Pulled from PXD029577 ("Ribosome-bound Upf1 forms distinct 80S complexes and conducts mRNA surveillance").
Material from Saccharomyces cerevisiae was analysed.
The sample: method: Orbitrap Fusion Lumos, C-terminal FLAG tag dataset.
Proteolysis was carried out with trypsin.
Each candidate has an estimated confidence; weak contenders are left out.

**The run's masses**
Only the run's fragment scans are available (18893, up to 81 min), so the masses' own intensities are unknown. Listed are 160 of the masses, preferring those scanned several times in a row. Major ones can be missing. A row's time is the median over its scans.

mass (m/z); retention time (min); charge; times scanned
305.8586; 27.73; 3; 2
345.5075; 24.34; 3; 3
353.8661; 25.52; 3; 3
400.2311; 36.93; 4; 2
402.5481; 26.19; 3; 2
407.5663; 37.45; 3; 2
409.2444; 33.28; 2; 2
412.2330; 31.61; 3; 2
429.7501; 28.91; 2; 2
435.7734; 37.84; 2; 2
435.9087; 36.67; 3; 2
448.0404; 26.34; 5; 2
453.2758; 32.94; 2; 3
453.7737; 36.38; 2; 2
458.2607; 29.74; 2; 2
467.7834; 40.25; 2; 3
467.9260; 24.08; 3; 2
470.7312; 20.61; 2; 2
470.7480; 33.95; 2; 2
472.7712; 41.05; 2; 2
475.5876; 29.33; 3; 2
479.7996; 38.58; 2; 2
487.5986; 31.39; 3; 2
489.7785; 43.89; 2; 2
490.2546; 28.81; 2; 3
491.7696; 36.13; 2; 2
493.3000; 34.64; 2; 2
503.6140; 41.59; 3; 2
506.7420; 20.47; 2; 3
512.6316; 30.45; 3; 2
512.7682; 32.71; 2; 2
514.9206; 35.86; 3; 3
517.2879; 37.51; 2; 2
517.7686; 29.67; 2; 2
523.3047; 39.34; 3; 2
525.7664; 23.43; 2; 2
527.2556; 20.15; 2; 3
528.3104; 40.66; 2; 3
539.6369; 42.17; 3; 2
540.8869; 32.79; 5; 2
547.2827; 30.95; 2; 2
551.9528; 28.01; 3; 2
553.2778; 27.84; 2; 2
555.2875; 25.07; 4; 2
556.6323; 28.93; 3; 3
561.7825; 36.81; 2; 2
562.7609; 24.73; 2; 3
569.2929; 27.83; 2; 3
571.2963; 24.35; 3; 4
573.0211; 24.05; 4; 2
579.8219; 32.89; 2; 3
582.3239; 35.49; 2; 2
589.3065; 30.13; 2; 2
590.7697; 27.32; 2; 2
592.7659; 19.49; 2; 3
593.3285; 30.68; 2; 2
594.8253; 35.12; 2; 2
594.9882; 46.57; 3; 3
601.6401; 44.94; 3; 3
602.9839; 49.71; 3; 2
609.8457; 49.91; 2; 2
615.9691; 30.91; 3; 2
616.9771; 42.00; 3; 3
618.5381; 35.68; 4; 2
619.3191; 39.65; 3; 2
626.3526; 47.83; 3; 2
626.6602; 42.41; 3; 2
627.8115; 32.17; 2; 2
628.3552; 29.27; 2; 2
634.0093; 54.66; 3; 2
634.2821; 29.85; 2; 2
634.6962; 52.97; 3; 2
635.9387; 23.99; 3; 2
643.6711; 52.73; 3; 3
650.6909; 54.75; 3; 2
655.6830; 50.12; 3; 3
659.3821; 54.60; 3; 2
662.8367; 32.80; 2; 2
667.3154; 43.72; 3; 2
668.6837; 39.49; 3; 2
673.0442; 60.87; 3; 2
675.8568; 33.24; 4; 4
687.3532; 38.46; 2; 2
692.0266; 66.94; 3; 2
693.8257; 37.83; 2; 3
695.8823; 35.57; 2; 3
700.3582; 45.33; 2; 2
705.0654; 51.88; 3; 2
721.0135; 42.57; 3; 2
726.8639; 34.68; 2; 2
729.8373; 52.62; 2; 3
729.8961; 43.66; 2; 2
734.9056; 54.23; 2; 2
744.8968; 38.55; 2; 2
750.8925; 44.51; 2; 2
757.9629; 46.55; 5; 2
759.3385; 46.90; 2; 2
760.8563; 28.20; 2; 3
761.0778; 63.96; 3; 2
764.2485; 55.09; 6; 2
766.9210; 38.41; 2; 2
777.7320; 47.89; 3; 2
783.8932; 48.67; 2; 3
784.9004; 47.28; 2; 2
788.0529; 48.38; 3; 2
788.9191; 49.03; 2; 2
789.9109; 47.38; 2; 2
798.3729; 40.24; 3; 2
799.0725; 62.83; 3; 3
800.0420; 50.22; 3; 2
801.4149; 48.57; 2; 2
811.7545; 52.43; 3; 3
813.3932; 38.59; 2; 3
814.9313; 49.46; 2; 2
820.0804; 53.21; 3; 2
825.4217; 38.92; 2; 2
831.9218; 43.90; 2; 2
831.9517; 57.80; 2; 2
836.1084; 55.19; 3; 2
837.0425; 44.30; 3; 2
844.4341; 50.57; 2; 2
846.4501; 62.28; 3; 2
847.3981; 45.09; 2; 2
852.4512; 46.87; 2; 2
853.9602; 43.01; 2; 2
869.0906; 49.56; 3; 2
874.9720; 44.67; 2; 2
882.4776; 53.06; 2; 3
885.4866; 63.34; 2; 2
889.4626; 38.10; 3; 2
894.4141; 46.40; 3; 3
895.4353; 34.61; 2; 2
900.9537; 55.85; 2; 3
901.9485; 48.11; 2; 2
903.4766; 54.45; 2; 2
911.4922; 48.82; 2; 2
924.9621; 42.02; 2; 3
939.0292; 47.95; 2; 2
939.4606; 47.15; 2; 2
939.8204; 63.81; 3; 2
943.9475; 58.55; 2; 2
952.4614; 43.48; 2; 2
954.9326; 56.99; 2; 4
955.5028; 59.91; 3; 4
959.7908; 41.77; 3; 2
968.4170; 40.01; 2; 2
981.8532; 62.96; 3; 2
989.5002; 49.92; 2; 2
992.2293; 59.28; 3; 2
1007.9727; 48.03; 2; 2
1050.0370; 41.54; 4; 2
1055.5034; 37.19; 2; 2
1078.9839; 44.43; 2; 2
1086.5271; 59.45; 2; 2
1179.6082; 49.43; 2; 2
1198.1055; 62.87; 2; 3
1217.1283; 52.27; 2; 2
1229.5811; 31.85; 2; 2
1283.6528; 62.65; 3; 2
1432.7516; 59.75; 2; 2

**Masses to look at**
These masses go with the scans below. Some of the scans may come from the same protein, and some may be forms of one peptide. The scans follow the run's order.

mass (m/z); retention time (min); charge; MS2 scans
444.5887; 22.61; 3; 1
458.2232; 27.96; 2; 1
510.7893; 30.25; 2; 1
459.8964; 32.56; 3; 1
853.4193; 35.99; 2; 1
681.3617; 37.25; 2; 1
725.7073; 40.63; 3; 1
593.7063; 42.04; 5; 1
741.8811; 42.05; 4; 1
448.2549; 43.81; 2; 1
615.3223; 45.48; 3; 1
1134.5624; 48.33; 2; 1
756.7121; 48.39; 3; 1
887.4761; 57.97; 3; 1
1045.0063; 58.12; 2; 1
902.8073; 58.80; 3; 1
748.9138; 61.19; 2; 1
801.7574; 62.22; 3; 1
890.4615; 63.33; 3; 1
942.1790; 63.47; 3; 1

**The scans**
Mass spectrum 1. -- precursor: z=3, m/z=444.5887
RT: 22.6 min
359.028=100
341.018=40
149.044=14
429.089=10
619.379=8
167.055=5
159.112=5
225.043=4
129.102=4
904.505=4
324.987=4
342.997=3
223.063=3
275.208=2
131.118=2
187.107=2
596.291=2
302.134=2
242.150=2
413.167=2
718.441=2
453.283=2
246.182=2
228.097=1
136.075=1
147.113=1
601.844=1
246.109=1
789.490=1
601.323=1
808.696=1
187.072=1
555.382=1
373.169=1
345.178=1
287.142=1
Fragment assignments: 147.113 = y_1, 275.208 = y_2, 619.379 = y_6, 718.441 = y_7, 789.490 = y_8, 904.505 = y_9, 242.150 = b_2, 129.102 = y_1-H2O, 601.323 = y_12-NH3^2
Peptide candidates: {"IQSVDAVSSAVKK": "fairly confident, 90%"}
From: Mitochondrial 2-oxodicarboxylate carrier 2 (ODC2, Q99297)

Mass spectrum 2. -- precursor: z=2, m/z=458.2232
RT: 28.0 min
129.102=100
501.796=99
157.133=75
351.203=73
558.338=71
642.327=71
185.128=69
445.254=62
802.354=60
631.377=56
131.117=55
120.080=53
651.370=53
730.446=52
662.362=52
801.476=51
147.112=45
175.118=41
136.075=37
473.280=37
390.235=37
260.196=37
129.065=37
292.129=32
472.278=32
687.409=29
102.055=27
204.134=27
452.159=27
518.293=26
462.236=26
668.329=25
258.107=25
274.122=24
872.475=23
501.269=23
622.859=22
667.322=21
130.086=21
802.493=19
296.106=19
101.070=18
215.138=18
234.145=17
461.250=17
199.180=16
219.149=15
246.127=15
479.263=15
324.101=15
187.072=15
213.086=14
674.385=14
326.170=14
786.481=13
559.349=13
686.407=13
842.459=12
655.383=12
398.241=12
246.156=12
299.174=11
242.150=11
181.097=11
Fragment assignments: 147.112 = y_1, 204.134 = y_2, 351.203 = y_3, 479.263 = y_4, 642.327 = y_5, 802.354 = y_6, 274.122 = b_2, 129.102 = y_1-H2O, 130.086 = y_1-NH3, 461.250 = y_4-H2O, 462.236 = y_4-NH3, 246.127 = a_2, 452.159 = int. C(cam)YQ, 101.070 = Imm-Q, 120.080 = Imm-F, 136.075 = Imm-Y
Peptide candidates: {"LC(cam)YQFGK": "confident, 99%"}
From: U3 small nucleolar RNA-associated protein 8 (UTP8, P53276)

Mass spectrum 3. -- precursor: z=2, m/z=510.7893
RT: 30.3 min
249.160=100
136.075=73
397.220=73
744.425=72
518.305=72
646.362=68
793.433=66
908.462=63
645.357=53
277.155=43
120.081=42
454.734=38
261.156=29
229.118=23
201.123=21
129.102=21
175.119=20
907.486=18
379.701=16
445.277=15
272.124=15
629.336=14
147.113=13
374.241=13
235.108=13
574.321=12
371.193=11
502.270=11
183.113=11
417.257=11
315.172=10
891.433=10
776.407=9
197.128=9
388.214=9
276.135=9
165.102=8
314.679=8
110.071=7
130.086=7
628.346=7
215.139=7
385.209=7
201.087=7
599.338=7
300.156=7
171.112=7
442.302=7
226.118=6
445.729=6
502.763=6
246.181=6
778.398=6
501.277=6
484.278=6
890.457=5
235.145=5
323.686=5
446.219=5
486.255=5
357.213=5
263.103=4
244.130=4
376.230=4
Fragment assignments: 147.113 = y_1, 261.156 = y_2, 374.241 = y_3, 445.277 = y_4, 574.321 = y_5, 645.357 = y_6, 744.425 = y_7, 907.486 = y_8, 277.155 = b_2, 129.102 = y_1-H2O, 130.086 = y_1-NH3, 244.130 = y_2-NH3, 357.213 = y_3-NH3, 890.457 = y_8-NH3, 629.336 = b_6-H2O, 249.160 = a_2, 272.124 = int. AEA, 300.156 = int. VAE, 371.193 = int. VAEA, 385.209 = int. AEAL, 136.075 = Imm-Y
Peptide candidates: {"LYVAEALNK": "confident, 99%"}
From: Importin alpha re-exporter (CSE1, P33307)

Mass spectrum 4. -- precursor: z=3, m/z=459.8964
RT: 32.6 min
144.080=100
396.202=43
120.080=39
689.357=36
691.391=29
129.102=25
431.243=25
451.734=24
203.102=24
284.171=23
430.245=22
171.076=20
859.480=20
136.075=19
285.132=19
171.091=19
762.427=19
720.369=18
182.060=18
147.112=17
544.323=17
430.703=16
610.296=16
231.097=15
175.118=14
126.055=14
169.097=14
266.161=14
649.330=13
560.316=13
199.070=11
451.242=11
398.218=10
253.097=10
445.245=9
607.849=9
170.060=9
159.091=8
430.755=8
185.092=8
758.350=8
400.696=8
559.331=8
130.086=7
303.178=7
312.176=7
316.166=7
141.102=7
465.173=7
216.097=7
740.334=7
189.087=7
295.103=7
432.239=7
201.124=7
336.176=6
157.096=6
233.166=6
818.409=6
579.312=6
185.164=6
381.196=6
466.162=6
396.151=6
Fragment assignments: 147.112 = y_1, 284.171 = y_2, 431.243 = y_3, 544.323 = y_4, 691.391 = y_5, 762.427 = y_6, 859.480 = y_7, 430.245 = y_7^2, 129.102 = y_1-H2O, 130.086 = y_1-NH3, 266.161 = y_2-H2O, 199.070 = b_2-H2O, 189.087 = a_2, 316.166 = int. PAF, 398.218 = int. IFH, 120.080 = Imm-F
Peptide candidates: {"ESNTSPAFIFHK": "confident, 99%"}
From: Importin alpha re-exporter (CSE1, P33307)

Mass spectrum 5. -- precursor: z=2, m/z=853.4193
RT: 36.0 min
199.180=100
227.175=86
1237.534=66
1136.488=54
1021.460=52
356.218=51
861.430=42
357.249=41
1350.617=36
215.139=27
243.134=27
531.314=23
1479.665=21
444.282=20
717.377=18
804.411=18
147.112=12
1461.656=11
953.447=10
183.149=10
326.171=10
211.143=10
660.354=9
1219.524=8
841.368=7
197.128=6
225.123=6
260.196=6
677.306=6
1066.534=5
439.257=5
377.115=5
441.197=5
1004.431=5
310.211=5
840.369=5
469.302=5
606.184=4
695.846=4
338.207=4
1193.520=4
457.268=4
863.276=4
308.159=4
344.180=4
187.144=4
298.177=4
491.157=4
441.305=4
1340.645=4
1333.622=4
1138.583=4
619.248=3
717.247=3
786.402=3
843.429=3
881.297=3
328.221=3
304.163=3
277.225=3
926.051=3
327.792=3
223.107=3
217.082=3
Fragment assignments: 147.112 = y_1, 260.196 = y_2, 357.249 = y_3, 444.282 = y_4, 531.314 = y_5, 660.354 = y_6, 717.377 = y_7, 804.411 = y_8, 861.430 = y_9, 1021.460 = y_10, 1136.488 = y_11, 1237.534 = y_12, 1350.617 = y_13, 1479.665 = y_14, 227.175 = b_2, 356.218 = b_3, 469.302 = b_4, 786.402 = y_8-H2O, 1004.431 = y_10-NH3, 1219.524 = y_12-H2O, 1461.656 = y_14-H2O, 338.207 = b_3-H2O, 199.180 = a_2, 328.221 = a_3, 441.305 = a_4, 183.149 = int. PI-CO, 187.144 = int. LT-CO, 197.128 = int. LT-H2O, 211.143 = int. PI, 215.139 = int. LT, 217.082 = int. TD, 225.123 = int. LE-H2O, 243.134 = int. LE, 298.177 = int. SPI, 326.171 = int. ELT-H2O, 344.180 = int. ELT, 377.115 = int. TDC(cam), 457.268 = int. LELT
Peptide candidates: {"LLELTDC(cam)GSGESSPIK": "confident, 99%"}
From: U3 small nucleolar RNA-associated protein 8 (UTP8, P53276)

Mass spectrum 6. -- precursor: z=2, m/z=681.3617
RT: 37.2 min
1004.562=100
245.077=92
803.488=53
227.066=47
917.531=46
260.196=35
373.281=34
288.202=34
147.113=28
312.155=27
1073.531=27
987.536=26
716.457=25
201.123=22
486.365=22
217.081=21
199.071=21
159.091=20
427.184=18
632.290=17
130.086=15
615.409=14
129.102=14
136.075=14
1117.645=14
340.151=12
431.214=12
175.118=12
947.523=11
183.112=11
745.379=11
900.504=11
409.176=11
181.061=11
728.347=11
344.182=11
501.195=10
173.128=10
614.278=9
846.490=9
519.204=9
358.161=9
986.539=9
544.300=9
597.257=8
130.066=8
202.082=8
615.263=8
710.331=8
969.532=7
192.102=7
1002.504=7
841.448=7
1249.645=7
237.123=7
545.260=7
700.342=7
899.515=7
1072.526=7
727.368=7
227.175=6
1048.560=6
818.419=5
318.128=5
Fragment assignments: 147.113 = y_1, 260.196 = y_2, 373.281 = y_3, 486.365 = y_4, 615.409 = y_5, 716.457 = y_6, 803.488 = y_7, 917.531 = y_8, 1004.562 = y_9, 1117.645 = y_10, 245.077 = b_2, 358.161 = b_3, 129.102 = y_1-H2O, 130.086 = y_1-NH3, 899.515 = y_8-H2O, 900.504 = y_8-NH3, 987.536 = y_9-NH3, 227.066 = b_2-H2O, 340.151 = b_3-H2O, 427.184 = b_4-H2O, 217.081 = a_2, 173.128 = int. IS-CO, 183.112 = int. IS-H2O, 201.123 = int. IS, 202.082 = int. SN, 227.175 = int. IL, 318.128 = int. STE, 344.182 = int. TEI, 431.214 = int. STEI
Peptide candidates: {"EDISNSTEILLK": "confident, 99%"}
From: Importin alpha re-exporter (CSE1, P33307)

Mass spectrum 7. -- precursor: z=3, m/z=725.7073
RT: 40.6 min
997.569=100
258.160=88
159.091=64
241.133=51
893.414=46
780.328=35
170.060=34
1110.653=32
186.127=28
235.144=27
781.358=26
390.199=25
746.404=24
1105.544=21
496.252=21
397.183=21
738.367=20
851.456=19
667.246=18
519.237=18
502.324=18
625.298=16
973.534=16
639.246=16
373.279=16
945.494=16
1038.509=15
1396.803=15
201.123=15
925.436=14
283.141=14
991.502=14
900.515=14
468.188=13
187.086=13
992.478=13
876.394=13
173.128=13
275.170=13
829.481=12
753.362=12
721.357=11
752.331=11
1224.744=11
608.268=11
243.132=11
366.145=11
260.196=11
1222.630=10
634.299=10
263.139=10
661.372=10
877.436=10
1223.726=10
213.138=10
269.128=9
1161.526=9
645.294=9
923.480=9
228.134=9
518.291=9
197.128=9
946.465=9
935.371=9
Fragment assignments: 260.196 = y_2, 373.279 = y_3, 502.324 = y_4, 829.481 = y_7, 900.515 = y_8, 997.569 = y_9, 1110.653 = y_10, 1223.726 = y_11, 945.494 = y_17^2, 935.371 = b_8-NH3, 468.188 = b_8-NH3^2, 1161.526 = b_10-NH3, 893.414 = b_16-NH3^2, 258.160 = a_2, 283.141 = int. PAN, 397.183 = int. PANN, 496.252 = int. PANNV, 625.298 = int. PANNVE, 159.091 = Imm-W
Peptide candidates: {"WVDENGNHLLPANNVELIK": "fairly confident, 90%"}
From: Importin alpha re-exporter (CSE1, P33307)

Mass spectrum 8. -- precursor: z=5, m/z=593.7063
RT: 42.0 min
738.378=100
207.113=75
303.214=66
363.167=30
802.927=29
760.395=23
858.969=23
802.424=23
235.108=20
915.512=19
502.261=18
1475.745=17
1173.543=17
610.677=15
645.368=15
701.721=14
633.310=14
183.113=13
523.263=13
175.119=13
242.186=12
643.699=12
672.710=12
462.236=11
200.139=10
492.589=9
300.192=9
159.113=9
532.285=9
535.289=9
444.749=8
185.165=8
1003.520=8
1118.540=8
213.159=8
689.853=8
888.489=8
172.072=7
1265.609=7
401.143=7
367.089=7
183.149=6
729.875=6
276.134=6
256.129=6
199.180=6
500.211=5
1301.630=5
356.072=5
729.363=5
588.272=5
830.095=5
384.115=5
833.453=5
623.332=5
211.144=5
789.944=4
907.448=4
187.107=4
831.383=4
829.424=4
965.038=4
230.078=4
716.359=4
Fragment assignments: 175.119 = y_1, 303.214 = y_2, 532.285 = y_4, 645.368 = y_5, 760.395 = y_6, 888.489 = y_7, 444.749 = y_7^2, 1003.520 = y_8, 502.261 = y_8^2, 1118.540 = y_9, 1265.609 = y_10, 689.853 = y_11^2, 1475.745 = y_12, 738.378 = y_12^2, 492.589 = y_12^3, 802.424 = y_13^2, 535.289 = y_13^3, 858.969 = y_14^2, 915.512 = y_15^2, 610.677 = y_15^3, 965.038 = y_16^2, 643.699 = y_16^3, 672.710 = y_17^3, 701.721 = y_18^3, 235.108 = b_2, 363.167 = b_3, 462.236 = b_4, 207.113 = a_2, 159.113 = int. SV-CO, 172.072 = int. GN, 183.149 = int. PL-CO, 185.165 = int. VI-CO, 187.107 = int. SV, 211.144 = int. PL, 213.159 = int. VI, 230.078 = int. ND, 242.186 = int. LK, 276.134 = int. FQ, 300.192 = int. SVI, 401.143 = int. GNND, 716.359 = int. PLFDDK, 802.927 = y_13^2 iso1
Peptide candidates: {"SFQVGNNDSSVILKPLFDDKDINDKR": "confident, 99%"}
From: U3 small nucleolar RNA-associated protein 8 (UTP8, P53276)

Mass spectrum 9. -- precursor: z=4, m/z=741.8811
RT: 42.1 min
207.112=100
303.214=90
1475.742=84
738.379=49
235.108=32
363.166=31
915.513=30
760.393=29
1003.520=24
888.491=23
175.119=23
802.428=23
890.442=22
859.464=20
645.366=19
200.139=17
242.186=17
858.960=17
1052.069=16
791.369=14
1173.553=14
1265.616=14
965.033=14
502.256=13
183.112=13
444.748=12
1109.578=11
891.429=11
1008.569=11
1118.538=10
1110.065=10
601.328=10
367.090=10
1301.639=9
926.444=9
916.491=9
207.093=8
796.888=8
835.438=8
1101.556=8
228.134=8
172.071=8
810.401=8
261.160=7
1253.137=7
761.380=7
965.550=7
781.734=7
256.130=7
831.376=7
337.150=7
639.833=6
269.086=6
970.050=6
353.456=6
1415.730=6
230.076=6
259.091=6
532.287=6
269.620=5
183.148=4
The same neutral mass as scan 8, in a different charge state and at about the same time. Recurring here: that scan's y_9, y_10, y_12, y_12^2, y_13^2, y_14^2, y_15^2 and y_16^2.
Fragment assignments: 175.119 = y_1, 303.214 = y_2, 532.287 = y_4, 645.366 = y_5, 760.393 = y_6, 888.491 = y_7, 444.748 = y_7^2, 1003.520 = y_8, 502.256 = y_8^2, 1118.538 = y_9, 1265.616 = y_10, 1475.742 = y_12, 738.379 = y_12^2, 802.428 = y_13^2, 858.960 = y_14^2, 915.513 = y_15^2, 965.033 = y_16^2, 1008.569 = y_17^2, 1052.069 = y_18^2, 1109.578 = y_19^2, 235.108 = b_2, 363.166 = b_3, 207.112 = a_2, 172.071 = int. GN, 200.139 = int. QV-CO, 228.134 = int. QV, 230.076 = int. ND, 242.186 = int. LK, 261.160 = int. LF, 859.464 = y_14^2 iso1
Peptide candidates: {"SFQVGNNDSSVILKPLFDDKDINDKR": "confident, 99%"}
From: U3 small nucleolar RNA-associated protein 8 (UTP8, P53276)

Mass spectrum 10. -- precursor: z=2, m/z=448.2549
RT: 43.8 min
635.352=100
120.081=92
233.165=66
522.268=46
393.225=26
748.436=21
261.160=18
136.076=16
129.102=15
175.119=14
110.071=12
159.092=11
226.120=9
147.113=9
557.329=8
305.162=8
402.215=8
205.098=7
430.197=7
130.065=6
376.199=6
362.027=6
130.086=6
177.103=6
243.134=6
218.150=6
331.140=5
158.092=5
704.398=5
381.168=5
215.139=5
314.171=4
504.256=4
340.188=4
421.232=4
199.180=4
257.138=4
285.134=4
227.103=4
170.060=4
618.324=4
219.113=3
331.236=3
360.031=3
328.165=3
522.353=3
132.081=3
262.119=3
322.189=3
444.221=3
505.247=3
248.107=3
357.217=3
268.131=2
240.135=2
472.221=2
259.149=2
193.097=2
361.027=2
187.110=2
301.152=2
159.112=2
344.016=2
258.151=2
Fragment assignments: 175.119 = y_1, 322.189 = y_2, 393.225 = y_3, 522.268 = y_4, 635.352 = y_5, 748.436 = y_6, 261.160 = b_2, 158.092 = y_1-NH3, 305.162 = y_2-NH3, 376.199 = y_3-NH3, 504.256 = y_4-H2O, 505.247 = y_4-NH3, 618.324 = y_5-NH3, 233.165 = a_2, 215.139 = int. IE-CO, 219.113 = int. AF, 243.134 = int. IE, 314.171 = int. IEA, 120.081 = Imm-F
Peptide candidates: {"FLIEAFR": "confident, 99%"}
From: Small ribosomal subunit protein mS26 (PET123, P17558)

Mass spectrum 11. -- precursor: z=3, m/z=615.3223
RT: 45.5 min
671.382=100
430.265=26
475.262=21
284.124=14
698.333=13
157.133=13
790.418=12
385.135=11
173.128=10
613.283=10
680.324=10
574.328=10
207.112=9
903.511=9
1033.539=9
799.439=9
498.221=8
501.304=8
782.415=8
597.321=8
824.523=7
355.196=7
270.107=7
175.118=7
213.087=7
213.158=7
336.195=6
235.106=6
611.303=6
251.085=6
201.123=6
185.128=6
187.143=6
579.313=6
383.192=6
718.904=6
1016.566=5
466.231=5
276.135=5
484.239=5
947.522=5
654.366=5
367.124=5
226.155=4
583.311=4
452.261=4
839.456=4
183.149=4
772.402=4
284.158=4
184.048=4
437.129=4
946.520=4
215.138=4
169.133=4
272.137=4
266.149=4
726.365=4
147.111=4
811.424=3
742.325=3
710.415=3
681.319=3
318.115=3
Fragment assignments: 175.118 = y_1, 475.262 = y_4, 574.328 = y_5, 671.382 = y_6, 336.195 = y_6^2, 799.439 = y_7, 1033.539 = y_9, 201.123 = b_2, 355.196 = b_4, 698.333 = b_7, 811.424 = b_8, 272.137 = y_2-NH3, 782.415 = y_7-NH3, 680.324 = b_7-H2O, 173.128 = a_2, 207.112 = int. SF-CO, 235.106 = int. SF, 266.149 = int. PVS-H2O, 270.107 = int. PGD, 276.135 = int. FQ, 284.158 = int. PVS, 385.135 = int. PGDD, 498.221 = int. PGDDL, 611.303 = int. PGDDLI
Peptide candidates: {"LSPGDDLISFQPVSVNR": "confident, 99%"}
From: U3 small nucleolar RNA-associated protein 8 (UTP8, P53276)

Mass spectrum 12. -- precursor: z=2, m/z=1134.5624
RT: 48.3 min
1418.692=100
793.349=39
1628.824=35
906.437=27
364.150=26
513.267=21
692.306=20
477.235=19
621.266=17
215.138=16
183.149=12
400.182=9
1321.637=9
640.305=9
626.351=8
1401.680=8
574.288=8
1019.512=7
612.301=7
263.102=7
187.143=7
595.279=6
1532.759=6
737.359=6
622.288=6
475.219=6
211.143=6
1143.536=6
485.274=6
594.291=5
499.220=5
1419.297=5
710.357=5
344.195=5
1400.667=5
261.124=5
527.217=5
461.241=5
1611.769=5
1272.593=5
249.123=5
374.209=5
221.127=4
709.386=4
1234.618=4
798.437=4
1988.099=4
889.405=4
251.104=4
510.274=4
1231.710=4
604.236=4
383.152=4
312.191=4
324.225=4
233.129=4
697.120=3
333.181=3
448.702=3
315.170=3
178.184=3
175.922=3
Fragment assignments: 461.241 = y_4, 621.266 = y_5, 692.306 = y_6, 793.349 = y_7, 906.437 = y_8, 1019.512 = y_9, 1234.618 = y_11, 1321.637 = y_12, 1418.692 = y_13, 1628.824 = y_15, 215.138 = b_2, 477.235 = b_4, 640.305 = b_5, 737.359 = b_6, 604.236 = y_5-NH3, 889.405 = y_8-NH3, 1400.667 = y_13-H2O, 1401.680 = y_13-NH3, 344.195 = b_3-H2O, 622.288 = b_5-H2O, 187.143 = a_2, 612.301 = a_5, 183.149 = int. PI-CO, 211.143 = int. PI, 221.127 = int. TF-CO, 233.129 = int. YP-CO, 249.123 = int. TF, 261.124 = int. YP, 263.102 = int. FD, 364.150 = int. TFD, 374.209 = int. YPI, 400.182 = int. PSTN, 513.267 = int. PSTNI, 527.217 = int. TFDY, 626.351 = int. PSTNII
Peptide candidates: {"LTFDYPIPSTNIITAC(cam)NAEK": "confident, 99%"}
From: U3 small nucleolar RNA-associated protein 8 (UTP8, P53276)

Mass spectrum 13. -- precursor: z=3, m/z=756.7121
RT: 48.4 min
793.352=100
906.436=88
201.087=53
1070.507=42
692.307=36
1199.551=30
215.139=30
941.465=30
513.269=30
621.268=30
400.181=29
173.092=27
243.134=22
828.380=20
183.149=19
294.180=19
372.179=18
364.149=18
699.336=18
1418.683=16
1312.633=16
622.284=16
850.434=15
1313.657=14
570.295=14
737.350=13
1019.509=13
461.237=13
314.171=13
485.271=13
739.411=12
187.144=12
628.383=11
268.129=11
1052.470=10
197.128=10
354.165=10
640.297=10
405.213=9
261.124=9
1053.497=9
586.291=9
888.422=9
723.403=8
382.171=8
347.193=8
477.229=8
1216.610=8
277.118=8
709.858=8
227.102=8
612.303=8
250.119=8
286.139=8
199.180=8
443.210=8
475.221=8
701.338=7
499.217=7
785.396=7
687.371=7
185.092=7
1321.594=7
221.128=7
Same neutral mass as scan 12, in a different charge state and at about the same time. Recurring here: scan 12's b_6, y_4, y_5, y_6, y_7, y_8, y_9 and y_13.
Fragment assignments: 347.193 = y_3, 461.237 = y_4, 621.268 = y_5, 692.307 = y_6, 793.352 = y_7, 906.436 = y_8, 1019.509 = y_9, 1418.683 = y_13, 709.858 = y_13^2, 215.139 = b_2, 477.229 = b_4, 640.297 = b_5, 737.350 = b_6, 850.434 = b_7, 888.422 = y_8-H2O, 1216.610 = y_11-H2O, 701.338 = y_13-NH3^2, 197.128 = b_2-H2O, 622.284 = b_5-H2O, 187.144 = a_2, 612.303 = a_5, 173.092 = int. TA, 185.092 = int. PS, 201.087 = int. AE, 261.124 = int. YP, 268.129 = int. PST-H2O, 286.139 = int. PST, 364.149 = int. TFD, 400.181 = int. PSTN, 513.269 = int. PSTNI
Peptide candidates: {"LTFDYPIPSTNIITAC(cam)NAEK": "confident, 99%"}
From: U3 small nucleolar RNA-associated protein 8 (UTP8, P53276)

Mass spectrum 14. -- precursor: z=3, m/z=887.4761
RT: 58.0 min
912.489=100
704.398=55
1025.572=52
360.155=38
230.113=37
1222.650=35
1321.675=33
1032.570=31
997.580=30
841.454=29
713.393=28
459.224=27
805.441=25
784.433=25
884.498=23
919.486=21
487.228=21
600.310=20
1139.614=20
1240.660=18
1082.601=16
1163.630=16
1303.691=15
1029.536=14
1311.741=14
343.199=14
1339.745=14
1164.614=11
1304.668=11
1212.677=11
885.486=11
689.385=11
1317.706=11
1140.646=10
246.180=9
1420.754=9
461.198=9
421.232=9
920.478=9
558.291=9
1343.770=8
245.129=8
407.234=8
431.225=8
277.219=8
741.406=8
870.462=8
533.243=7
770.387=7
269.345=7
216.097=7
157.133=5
Fragment assignments: 246.180 = y_2, 704.398 = y_6, 805.441 = y_7, 919.486 = y_8, 1032.570 = y_9, 1163.630 = y_10, 1321.675 = y_12, 1420.754 = y_13, 487.228 = b_4, 600.310 = b_5, 713.393 = b_6, 784.433 = b_7, 841.454 = b_8, 421.232 = b_8^2, 912.489 = b_9, 1025.572 = b_10, 1082.601 = b_11, 1139.614 = b_12, 1240.660 = b_13, 1339.745 = b_14, 1303.691 = y_12-H2O, 1304.668 = y_12-NH3, 1222.650 = b_13-H2O, 884.498 = a_9, 997.580 = a_10, 1212.677 = a_13, 1311.741 = a_14, 216.097 = int. NT, 245.129 = int. PF, 360.155 = int. PFD, 459.224 = int. PFDV, 558.291 = int. PFDVV
Peptide candidates: {"TRNDLIAGAIGGTVGTMLNTPFDVVK": "confident, 99%"}
From: Mitochondrial 2-oxodicarboxylate carrier 2 (ODC2, Q99297)

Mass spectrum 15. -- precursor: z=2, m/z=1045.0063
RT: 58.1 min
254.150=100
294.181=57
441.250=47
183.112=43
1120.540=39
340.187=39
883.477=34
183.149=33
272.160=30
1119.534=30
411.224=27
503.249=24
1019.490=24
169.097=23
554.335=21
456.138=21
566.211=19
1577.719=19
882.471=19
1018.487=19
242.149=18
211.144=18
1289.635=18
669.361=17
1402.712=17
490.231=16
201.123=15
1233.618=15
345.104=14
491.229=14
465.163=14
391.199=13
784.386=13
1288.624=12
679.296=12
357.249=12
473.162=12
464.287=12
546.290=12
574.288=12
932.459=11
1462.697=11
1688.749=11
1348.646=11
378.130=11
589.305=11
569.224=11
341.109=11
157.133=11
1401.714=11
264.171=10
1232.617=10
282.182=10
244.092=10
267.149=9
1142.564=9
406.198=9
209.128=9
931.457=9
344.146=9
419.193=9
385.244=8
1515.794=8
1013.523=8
Fragment assignments: 294.181 = y_2, 441.250 = y_3, 554.335 = y_4, 669.361 = y_5, 784.386 = y_6, 931.457 = y_7, 1018.487 = y_8, 1119.534 = y_9, 1232.617 = y_10, 201.123 = b_2, 272.160 = b_3, 385.244 = b_4, 183.112 = b_2-H2O, 254.150 = b_3-H2O, 357.249 = a_4, 344.146 = int. DDI, 345.104 = int. DND, 378.130 = int. FDD, 465.163 = int. SFDD, 473.162 = int. QDND, 1120.540 = y_9 iso1, 1233.618 = y_10 iso1
Peptide candidates: {"LSALQDNDITSFDDIFFK": "confident, 99%"}
From: U3 small nucleolar RNA-associated protein 8 (UTP8, P53276)

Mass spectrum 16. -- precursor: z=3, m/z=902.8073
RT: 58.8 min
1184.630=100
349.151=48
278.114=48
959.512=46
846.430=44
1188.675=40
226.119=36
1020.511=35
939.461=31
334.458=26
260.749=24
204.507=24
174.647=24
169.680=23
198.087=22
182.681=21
Fragment assignments: 846.430 = y_7, 959.512 = y_8, 1184.630 = y_10, 278.114 = b_2, 349.151 = b_3, 226.119 = int. PQ
Peptide candidates: {"YNAISGNTFLNTILPQLTQENQVK": "tentative, 60%"}
From: Importin alpha re-exporter (CSE1, P33307), if the peptide is right

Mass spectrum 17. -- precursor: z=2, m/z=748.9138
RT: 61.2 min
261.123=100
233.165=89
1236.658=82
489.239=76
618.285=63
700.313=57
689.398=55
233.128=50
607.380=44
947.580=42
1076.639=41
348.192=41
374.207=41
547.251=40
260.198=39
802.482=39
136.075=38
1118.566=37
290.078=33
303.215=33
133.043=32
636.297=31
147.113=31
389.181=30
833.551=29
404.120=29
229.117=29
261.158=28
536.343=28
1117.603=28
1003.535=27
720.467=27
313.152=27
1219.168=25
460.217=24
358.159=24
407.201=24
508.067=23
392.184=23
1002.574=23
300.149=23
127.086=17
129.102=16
Fragment assignments: 147.113 = y_1, 260.198 = y_2, 536.343 = y_4, 607.380 = y_5, 720.467 = y_6, 833.551 = y_7, 947.580 = y_8, 1076.639 = y_9, 1236.658 = y_10, 261.158 = b_2, 129.102 = y_1-H2O, 233.165 = a_2, 348.192 = int. LAY, 404.120 = int. C(cam)EN, 133.043 = Imm-C(cam), 136.075 = Imm-Y
Peptide candidates: {"LFC(cam)ENILAYLIK": "confident, 99%"}
From: ATPase expression protein 1, mitochondrial (AEP1, P32493)

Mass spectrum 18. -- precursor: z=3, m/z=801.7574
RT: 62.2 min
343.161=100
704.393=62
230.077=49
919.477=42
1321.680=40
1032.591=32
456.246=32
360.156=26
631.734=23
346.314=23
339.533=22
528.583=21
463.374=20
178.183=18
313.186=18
Against scan 14, the neutral mass is about 257.16 Da lighter. Shared peaks include scan 14's y_6, y_8 and y_12. Shifted by that mass: scan 14's b_4 to 230.077 (b_2 here), b_5 to 343.161 (b_3 here), b_6 to 456.246 (b_4 here).
Fragment assignments: 704.393 = y_6, 919.477 = y_8, 1321.680 = y_12, 230.077 = b_2, 343.161 = b_3, 456.246 = b_4, 313.186 = int. IAGA, 360.156 = int. PFD
Peptide candidates: {"NDLIAGAIGGTVGTMLNTPFDVVK": "fairly confident, 90%"}
From: Mitochondrial 2-oxodicarboxylate carrier 2 (ODC2, Q99297)

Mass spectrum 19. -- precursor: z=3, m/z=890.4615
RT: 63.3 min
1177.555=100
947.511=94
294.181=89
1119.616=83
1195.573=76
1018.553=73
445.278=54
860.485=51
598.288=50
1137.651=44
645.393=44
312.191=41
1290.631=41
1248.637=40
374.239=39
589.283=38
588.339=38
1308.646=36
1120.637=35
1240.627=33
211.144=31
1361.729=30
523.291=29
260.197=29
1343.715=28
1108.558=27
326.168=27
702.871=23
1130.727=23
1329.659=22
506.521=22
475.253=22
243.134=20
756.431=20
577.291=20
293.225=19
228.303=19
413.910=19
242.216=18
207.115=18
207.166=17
Fragment assignments: 260.197 = y_2, 374.239 = y_3, 445.278 = y_4, 645.393 = y_6, 860.485 = y_8, 947.511 = y_9, 1018.553 = y_10, 1248.637 = y_12, 1361.729 = y_13, 475.253 = b_4, 588.339 = b_5, 1195.573 = b_11, 1308.646 = b_12, 756.431 = y_7-NH3, 1343.715 = y_13-H2O, 1177.555 = b_11-H2O, 1290.631 = b_12-H2O, 243.134 = int. IE, 294.181 = int. PTL-H2O, 312.191 = int. PTL
Peptide candidates: {"YPTLISSTMNSIIETASSQSIANLK": "confident, 99%"}
From: Importin alpha re-exporter (CSE1, P33307)

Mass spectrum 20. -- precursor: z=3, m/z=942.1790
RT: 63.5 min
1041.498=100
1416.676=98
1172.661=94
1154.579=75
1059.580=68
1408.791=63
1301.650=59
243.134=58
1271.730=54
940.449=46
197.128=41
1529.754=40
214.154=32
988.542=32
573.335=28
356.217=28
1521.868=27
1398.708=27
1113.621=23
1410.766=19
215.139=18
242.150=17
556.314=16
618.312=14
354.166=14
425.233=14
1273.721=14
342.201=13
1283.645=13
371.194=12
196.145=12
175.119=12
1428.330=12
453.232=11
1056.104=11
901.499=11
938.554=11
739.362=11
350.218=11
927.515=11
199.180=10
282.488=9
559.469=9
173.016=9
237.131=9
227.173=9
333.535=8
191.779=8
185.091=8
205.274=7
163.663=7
Fragment assignments: 175.119 = y_1, 573.335 = y_5, 988.542 = y_9, 1059.580 = y_10, 1172.661 = y_11, 1271.730 = y_12, 1408.791 = y_13, 1521.868 = y_14, 242.150 = b_2, 371.194 = b_3, 556.314 = y_5-NH3, 354.166 = b_3-NH3, 214.154 = a_2, 350.218 = int. LHV
Peptide candidates: {"QLETQDGFGLTLLHVIASTNLPLSTR": "fairly confident, 90%"}
From: Importin alpha re-exporter (CSE1, P33307)
Further peaks fit a co-eluting peptide: LELLDFLTSNLSNYSR (2+, m/z 942.99): 243.134 = b_2, 356.217 = b_3, 940.449 = y_8, 1041.498 = y_9, 1154.579 = y_10, 1301.650 = y_11, 1416.676 = y_12, 1529.754 = y_13

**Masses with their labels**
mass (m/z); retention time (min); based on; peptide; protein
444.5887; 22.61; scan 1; IQSVDAVSSAVKK; ODC2
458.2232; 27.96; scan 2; LC(cam)YQFGK; UTP8
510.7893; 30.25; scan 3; LYVAEALNK; CSE1
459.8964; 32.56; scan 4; ESNTSPAFIFHK; CSE1
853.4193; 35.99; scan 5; LLELTDC(cam)GSGESSPIK; UTP8
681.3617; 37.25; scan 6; EDISNSTEILLK; CSE1
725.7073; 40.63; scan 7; WVDENGNHLLPANNVELIK; CSE1
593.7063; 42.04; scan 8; SFQVGNNDSSVILKPLFDDKDINDKR; UTP8
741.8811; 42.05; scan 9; SFQVGNNDSSVILKPLFDDKDINDKR; UTP8
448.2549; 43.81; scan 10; FLIEAFR; PET123
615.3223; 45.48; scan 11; LSPGDDLISFQPVSVNR; UTP8
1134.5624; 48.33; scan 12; LTFDYPIPSTNIITAC(cam)NAEK; UTP8
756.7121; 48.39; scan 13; LTFDYPIPSTNIITAC(cam)NAEK; UTP8
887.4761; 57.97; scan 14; TRNDLIAGAIGGTVGTMLNTPFDVVK; ODC2
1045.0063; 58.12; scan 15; LSALQDNDITSFDDIFFK; UTP8
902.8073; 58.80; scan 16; YNAISGNTFLNTILPQLTQENQVK (uncertain); CSE1, if the peptide is right
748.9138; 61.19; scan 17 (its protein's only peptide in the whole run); LFC(cam)ENILAYLIK; AEP1 (rests on one peptide)
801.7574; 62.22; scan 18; NDLIAGAIGGTVGTMLNTPFDVVK; ODC2
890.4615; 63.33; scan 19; YPTLISSTMNSIIETASSQSIANLK; CSE1
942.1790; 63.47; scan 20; QLETQDGFGLTLLHVIASTNLPLSTR; CSE1

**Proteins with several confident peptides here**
- Scans 1, 14 and 18: 3 peptides of Mitochondrial 2-oxodicarboxylate carrier 2 (ODC2, Q99297). These scans cover residues 211-236 and 239-251 of its 307 residues.
- Scans 2, 5, 8, 9, 11, 12, 13 and 15: 6 peptides of U3 small nucleolar RNA-associated protein 8 (UTP8, P53276). These scans cover residues 63-82, 245-260, 277-283, 314-330, 415-440 and 464-481 of its 713 residues.
- Scans 3, 4, 6, 7, 19 and 20: 6 peptides of Importin alpha re-exporter (CSE1, P33307). These scans cover residues 29-54, 69-87, 528-551, 852-876 and 920-928 of its 960 residues. Scan 16 may belong here too.